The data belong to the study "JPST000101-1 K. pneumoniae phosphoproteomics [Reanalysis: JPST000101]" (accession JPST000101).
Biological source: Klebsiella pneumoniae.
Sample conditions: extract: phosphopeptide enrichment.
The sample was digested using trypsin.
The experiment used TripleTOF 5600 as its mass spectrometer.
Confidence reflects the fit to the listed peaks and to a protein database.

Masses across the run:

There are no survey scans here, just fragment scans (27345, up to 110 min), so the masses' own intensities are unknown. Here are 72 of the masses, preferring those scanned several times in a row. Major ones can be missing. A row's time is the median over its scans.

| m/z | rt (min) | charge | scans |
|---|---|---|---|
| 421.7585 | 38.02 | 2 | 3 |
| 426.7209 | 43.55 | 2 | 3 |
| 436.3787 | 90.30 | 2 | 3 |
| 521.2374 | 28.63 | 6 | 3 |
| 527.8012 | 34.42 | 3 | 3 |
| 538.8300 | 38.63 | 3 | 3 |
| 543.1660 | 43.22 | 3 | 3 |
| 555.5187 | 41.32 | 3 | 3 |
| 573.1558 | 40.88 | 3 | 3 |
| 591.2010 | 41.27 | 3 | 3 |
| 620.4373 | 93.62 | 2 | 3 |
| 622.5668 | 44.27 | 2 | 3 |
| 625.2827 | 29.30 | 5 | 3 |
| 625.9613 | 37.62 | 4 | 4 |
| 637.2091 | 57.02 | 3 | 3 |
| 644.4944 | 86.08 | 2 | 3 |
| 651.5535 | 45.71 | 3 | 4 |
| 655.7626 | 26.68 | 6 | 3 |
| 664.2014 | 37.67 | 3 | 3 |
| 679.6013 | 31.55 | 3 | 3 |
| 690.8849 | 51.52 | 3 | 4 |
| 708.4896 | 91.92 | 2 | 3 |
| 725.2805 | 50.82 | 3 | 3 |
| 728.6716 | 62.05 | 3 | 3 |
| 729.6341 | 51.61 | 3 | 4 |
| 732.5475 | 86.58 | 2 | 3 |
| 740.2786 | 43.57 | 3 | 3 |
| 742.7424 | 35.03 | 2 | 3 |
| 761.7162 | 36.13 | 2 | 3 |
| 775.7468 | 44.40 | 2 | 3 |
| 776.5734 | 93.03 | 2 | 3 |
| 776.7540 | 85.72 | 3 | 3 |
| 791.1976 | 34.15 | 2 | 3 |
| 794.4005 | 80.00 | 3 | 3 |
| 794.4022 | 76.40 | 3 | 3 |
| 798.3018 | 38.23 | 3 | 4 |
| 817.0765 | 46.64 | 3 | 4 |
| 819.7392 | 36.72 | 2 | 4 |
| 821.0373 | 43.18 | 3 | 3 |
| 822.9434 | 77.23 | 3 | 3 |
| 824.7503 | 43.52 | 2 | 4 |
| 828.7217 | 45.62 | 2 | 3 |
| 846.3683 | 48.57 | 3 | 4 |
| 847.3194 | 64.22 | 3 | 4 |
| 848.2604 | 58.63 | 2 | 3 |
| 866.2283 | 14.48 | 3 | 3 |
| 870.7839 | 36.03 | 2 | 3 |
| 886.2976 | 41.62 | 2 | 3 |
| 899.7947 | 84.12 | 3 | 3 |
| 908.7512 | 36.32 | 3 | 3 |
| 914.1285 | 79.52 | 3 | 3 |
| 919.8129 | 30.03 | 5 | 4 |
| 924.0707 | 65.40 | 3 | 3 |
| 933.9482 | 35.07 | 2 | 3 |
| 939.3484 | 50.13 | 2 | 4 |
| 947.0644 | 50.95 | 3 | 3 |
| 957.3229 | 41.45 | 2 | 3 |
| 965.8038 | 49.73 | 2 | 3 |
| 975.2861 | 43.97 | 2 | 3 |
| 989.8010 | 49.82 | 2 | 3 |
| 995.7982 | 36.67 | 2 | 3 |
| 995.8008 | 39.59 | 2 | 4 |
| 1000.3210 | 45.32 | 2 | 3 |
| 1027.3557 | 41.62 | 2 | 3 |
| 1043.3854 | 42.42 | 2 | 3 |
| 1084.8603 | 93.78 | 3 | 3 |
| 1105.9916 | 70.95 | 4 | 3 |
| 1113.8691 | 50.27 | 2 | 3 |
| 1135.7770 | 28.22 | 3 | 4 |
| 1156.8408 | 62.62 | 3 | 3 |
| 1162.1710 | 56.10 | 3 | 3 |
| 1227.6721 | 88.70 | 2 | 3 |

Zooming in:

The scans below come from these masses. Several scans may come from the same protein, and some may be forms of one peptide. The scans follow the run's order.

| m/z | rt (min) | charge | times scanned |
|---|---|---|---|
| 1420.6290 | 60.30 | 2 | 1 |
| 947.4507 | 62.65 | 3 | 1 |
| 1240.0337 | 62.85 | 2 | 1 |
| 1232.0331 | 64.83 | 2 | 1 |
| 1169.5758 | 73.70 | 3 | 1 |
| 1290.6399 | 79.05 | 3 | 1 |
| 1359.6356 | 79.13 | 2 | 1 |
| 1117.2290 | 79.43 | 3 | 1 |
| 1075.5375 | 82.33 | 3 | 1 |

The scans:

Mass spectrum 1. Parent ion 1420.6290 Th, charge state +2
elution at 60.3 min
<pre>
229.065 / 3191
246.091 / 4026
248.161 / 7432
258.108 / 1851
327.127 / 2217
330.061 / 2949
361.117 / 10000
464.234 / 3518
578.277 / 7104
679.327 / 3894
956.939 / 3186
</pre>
Annotation: 248.161 (y2), 464.234 (y4), 578.277 (y5), 679.327 (y6), 246.091 (b2), 361.117 (b3), 229.065 (b2-NH3), 258.108 (int(EQ))
Top hit: NMDLEQEC(cam)EQLREELNETNSETK picked at isotope +1
Reliability: high

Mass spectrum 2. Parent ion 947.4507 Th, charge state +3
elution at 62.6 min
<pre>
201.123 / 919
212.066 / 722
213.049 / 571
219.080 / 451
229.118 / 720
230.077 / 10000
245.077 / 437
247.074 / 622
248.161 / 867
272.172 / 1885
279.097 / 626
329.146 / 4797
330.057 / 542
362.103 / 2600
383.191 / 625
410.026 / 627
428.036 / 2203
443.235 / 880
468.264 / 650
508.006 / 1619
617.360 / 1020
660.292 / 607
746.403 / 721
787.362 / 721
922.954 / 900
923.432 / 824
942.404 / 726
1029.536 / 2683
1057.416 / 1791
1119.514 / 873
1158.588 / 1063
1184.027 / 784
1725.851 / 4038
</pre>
Annotation: 617.360 (y5), 746.403 (y6), 1029.536 (y8), 1158.588 (y9), 1725.851 (y14), 230.077 (b2), 329.146 (b3), 922.954 (y15-H2O++), 923.432 (y15-NH3++), 212.066 (b2-H2O), 213.049 (b2-NH3), 201.123 (int(EV-CO)), 229.118 (int(EV)), 245.077 (int(DE))
Top hit: DNVVFSC(cam)GVHPLNQDEPWEVETLR
Reliability: high

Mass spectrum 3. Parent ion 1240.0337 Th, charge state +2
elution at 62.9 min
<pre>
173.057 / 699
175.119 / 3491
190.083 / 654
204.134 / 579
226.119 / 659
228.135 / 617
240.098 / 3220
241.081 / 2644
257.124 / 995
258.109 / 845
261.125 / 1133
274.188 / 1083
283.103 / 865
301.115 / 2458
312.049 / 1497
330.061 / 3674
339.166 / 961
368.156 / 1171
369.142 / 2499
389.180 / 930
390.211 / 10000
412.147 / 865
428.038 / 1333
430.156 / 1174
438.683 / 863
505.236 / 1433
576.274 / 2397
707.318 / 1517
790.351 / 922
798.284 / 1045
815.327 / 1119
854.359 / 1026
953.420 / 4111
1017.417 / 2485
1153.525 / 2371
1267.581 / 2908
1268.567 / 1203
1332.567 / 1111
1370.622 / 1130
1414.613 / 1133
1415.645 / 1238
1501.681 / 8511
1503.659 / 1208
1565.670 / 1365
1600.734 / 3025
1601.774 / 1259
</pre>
Annotation: 175.119 (y1), 390.211 (y4), 505.236 (y5), 576.274 (y6), 707.318 (y7), 854.359 (y8), 1017.417 (y9), 1565.670 (y14), 173.057 (b2), 301.115 (b3), 430.156 (b4), 815.327 (b7), 790.351 (y8-CH4SO), 953.420 (y9-CH4SO), 1267.581 (y12-CH4SO), 1501.681 (y14-CH4SO), 283.103 (b3-H2O), 412.147 (b4-H2O), 798.284 (b7-NH3)
Top hit: DGQEEQQVSFNSIYM(ox)MADSGAR
Reliability: very high

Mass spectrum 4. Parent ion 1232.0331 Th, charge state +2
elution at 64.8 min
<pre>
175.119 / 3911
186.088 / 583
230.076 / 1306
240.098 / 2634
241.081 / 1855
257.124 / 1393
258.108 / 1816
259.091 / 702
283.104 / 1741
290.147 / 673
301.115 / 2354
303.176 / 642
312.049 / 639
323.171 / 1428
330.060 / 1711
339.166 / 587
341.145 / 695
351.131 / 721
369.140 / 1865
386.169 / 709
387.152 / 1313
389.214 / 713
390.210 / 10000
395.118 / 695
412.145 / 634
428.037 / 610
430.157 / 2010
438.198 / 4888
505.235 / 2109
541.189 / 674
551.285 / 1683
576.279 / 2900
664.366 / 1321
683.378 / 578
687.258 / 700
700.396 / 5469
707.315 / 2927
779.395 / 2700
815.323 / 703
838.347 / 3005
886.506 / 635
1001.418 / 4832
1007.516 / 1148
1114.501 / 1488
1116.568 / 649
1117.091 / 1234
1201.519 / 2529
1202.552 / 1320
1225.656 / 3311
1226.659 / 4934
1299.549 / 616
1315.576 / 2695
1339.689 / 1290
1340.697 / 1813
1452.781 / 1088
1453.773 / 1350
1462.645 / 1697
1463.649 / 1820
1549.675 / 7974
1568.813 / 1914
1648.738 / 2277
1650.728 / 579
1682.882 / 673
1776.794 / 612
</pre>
Relative to scan 3, the neutral mass is about 16.00 Da lighter. Shared peaks include that scan's b3, b4, b7, y1, y4, y5, y6 and y7. Moved by the same mass: that scan's y8 to 838.347, y14 to 1549.675.
Annotation: 175.119 (y1), 303.176 (y3), 390.210 (y4), 505.235 (y5), 576.279 (y6), 707.315 (y7), 838.347 (y8), 1114.501 (y10), 1201.519 (y11), 1315.576 (y12), 1549.675 (y14), 1648.738 (y15), 1776.794 (y16), 301.115 (b3), 430.157 (b4), 687.258 (b6), 815.323 (b7), 1001.418 (b9), 1462.645 (b13), 283.104 (b3-H2O), 412.145 (b4-H2O), 541.189 (b5-H2O), 186.088 (int(GQ)), 240.098 (int(QE-H2O)), 241.081 (int(EE-H2O)), 257.124 (int(QQ)), 258.108 (int(QE)), 259.091 (int(EE)), 369.140 (int(QEE-H2O)), 386.169 (int(EQQ)), 387.152 (int(QEE)), 1463.649 (b13 isotope)
Top hit: DGQEEQQVSFNSIYMMADSGAR
Reliability: very high
Likely also present: DNPPQDLIDLNPNQSVPTLVDR (2+, m/z 1230.62): 230.076 (b2), 290.147 (y2), 389.214 (y3), 700.396 (y6), 1225.656 (y11), 1339.689 (y12), 1452.781 (y13)

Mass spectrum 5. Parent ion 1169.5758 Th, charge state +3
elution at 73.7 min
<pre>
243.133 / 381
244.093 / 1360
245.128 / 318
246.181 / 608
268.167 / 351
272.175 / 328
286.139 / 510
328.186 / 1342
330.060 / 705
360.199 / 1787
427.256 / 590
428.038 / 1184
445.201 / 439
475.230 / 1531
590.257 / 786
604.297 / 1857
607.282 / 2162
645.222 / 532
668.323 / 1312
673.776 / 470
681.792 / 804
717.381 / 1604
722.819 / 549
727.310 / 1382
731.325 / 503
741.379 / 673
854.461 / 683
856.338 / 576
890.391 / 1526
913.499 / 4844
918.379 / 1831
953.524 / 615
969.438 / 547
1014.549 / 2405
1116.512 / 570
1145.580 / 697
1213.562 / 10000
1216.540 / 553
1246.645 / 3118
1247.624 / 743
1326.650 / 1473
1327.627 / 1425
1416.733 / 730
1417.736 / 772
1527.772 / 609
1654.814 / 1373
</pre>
Annotation: 246.181 (y2), 604.297 (y6), 717.381 (y7), 913.499 (y9), 1014.549 (y10), 328.186 (b3), 427.256 (b4), 741.379 (b7), 854.461 (b8), 953.524 (b9), 244.093 (int(EGG)), 286.139 (int(DVA))
Top hit: LVDVAQDLVVTEDDC(cam)GTLEGITM(ox)TPVIEGGDVK picked at isotope +2
Reliability: high

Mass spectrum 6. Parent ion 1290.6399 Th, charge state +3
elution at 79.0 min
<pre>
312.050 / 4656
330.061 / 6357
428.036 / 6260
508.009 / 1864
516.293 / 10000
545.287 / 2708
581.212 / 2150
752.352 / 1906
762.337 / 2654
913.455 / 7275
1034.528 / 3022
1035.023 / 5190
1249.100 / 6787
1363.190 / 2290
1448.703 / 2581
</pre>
Annotation: 516.293 (y5), 913.455 (y17++), 1034.528 (y19++), 1249.100 (y23++), 1035.023 (y19++ isotope)
Top hit: LSDSELNTLGDLIGEQDIEPLLQAANSDREDAQAAR picked at isotope +2
Reliability: low

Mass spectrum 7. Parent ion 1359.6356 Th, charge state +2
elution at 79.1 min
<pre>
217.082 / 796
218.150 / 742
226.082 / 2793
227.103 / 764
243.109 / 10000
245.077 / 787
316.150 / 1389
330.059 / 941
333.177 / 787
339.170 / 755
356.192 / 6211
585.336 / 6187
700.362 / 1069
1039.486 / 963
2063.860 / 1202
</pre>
Annotation: 218.150 (y2), 333.177 (y3), 243.109 (b2), 356.192 (b3), 316.150 (y3-NH3), 226.082 (b2-NH3), 339.170 (b3-NH3), 217.082 (int(DE-CO)), 245.077 (int(DE))
Top hit: NQILTEEQYLDALEEFGDEFDAK picked at isotope +1
Reliability: low

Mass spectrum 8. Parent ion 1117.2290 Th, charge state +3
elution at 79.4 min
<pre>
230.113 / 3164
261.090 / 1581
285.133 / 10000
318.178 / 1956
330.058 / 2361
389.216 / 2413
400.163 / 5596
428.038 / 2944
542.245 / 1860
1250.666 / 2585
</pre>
Annotation: 318.178 (y3), 389.216 (y4), 285.133 (b2), 400.163 (b3)
Top hit: FHDFEQFVEEQQNYRPVADAVALLLAGNK picked at isotope +1
Reliability: low

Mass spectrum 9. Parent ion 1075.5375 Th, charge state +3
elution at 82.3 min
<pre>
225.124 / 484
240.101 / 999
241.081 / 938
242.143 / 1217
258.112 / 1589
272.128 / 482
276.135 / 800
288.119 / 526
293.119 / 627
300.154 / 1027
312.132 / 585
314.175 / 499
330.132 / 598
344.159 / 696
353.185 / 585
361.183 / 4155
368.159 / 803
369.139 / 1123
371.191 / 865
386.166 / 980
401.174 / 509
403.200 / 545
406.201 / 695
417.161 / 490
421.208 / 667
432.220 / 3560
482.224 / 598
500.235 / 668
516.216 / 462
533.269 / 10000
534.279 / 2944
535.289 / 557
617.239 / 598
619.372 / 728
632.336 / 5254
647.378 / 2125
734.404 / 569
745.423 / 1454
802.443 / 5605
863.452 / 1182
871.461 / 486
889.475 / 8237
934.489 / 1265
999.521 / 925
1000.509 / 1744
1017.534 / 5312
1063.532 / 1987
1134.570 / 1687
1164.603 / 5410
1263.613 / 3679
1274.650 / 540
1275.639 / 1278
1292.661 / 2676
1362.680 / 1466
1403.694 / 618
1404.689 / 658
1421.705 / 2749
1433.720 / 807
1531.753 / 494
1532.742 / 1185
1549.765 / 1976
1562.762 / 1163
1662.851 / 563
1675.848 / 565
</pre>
Annotation: 361.183 (y3), 432.220 (y4), 533.269 (y5), 632.336 (y6), 745.423 (y7), 802.443 (y8), 889.475 (y9), 1017.534 (y10), 1164.603 (y11), 1292.661 (y12), 1421.705 (y13), 1549.765 (y14), 1662.851 (y15), 421.208 (b3), 647.378 (b5), 734.404 (b6), 863.452 (b7), 934.489 (b8), 1063.532 (b9), 1134.570 (b10), 1263.613 (b11), 1362.680 (b12), 1433.720 (b13), 1562.762 (b14), 1675.848 (b15), 344.159 (y3-NH3), 871.461 (y9-H2O), 999.521 (y10-H2O), 1000.509 (y10-NH3), 1274.650 (y12-H2O), 1275.639 (y12-NH3), 1403.694 (y13-H2O), 1404.689 (y13-NH3), 1531.753 (y14-H2O), 1532.742 (y14-NH3), 403.200 (b3-H2O), 276.135 (int(QF)), 288.119 (int(SEA)), 300.154 (int(AEV)), 330.132 (int(EAE)), 353.185 (int(EIQ-H2O)), 368.159 (int(QEQ-H2O)), 371.191 (int(EIQ)), 386.166 (int(QEQ)), 406.201 (int(YEI)), 417.161 (int(SEAE)), 500.235 (int(EIQE))
Top hit: KYEIISEAEAEVAEIQEQFQSGLVTAGER
Reliability: very high

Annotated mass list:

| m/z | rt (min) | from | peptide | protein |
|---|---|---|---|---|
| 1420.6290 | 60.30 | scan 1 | NMDLEQEC(cam)EQLREELNETNSETK picked at isotope +1 | rpoC |
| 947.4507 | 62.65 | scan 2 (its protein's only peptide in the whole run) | DNVVFSC(cam)GVHPLNQDEPWEVETLR | ycfH (rests on one peptide) |
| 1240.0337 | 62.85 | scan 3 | DGQEEQQVSFNSIYM(ox)MADSGAR | rpoC |
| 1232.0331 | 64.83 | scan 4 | DGQEEQQVSFNSIYMMADSGAR | rpoC |
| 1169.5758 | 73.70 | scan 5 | LVDVAQDLVVTEDDC(cam)GTLEGITM(ox)TPVIEGGDVK picked at isotope +2 | rpoC |
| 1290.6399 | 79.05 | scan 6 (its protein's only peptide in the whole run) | LSDSELNTLGDLIGEQDIEPLLQAANSDREDAQAAR picked at isotope +2 (uncertain) | rapA, if the peptide is right (rests on one peptide) |
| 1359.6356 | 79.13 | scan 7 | NQILTEEQYLDALEEFGDEFDAK picked at isotope +1 (uncertain) | rpoC, if the peptide is right |
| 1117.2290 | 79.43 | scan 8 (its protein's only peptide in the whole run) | FHDFEQFVEEQQNYRPVADAVALLLAGNK picked at isotope +1 (uncertain) | rapA, if the peptide is right (rests on one peptide) |
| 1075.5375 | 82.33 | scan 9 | KYEIISEAEAEVAEIQEQFQSGLVTAGER | rpoC |

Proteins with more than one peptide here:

- Scans 1, 3, 4, 5 and 9: 4 peptides of DNA-directed RNA polymerase subunit beta' (rpoC, A6TGP1). These scans cover residues 191-213, 650-678, 710-731 and 800-832 of its 1407 residues. Scan 7 may belong here too.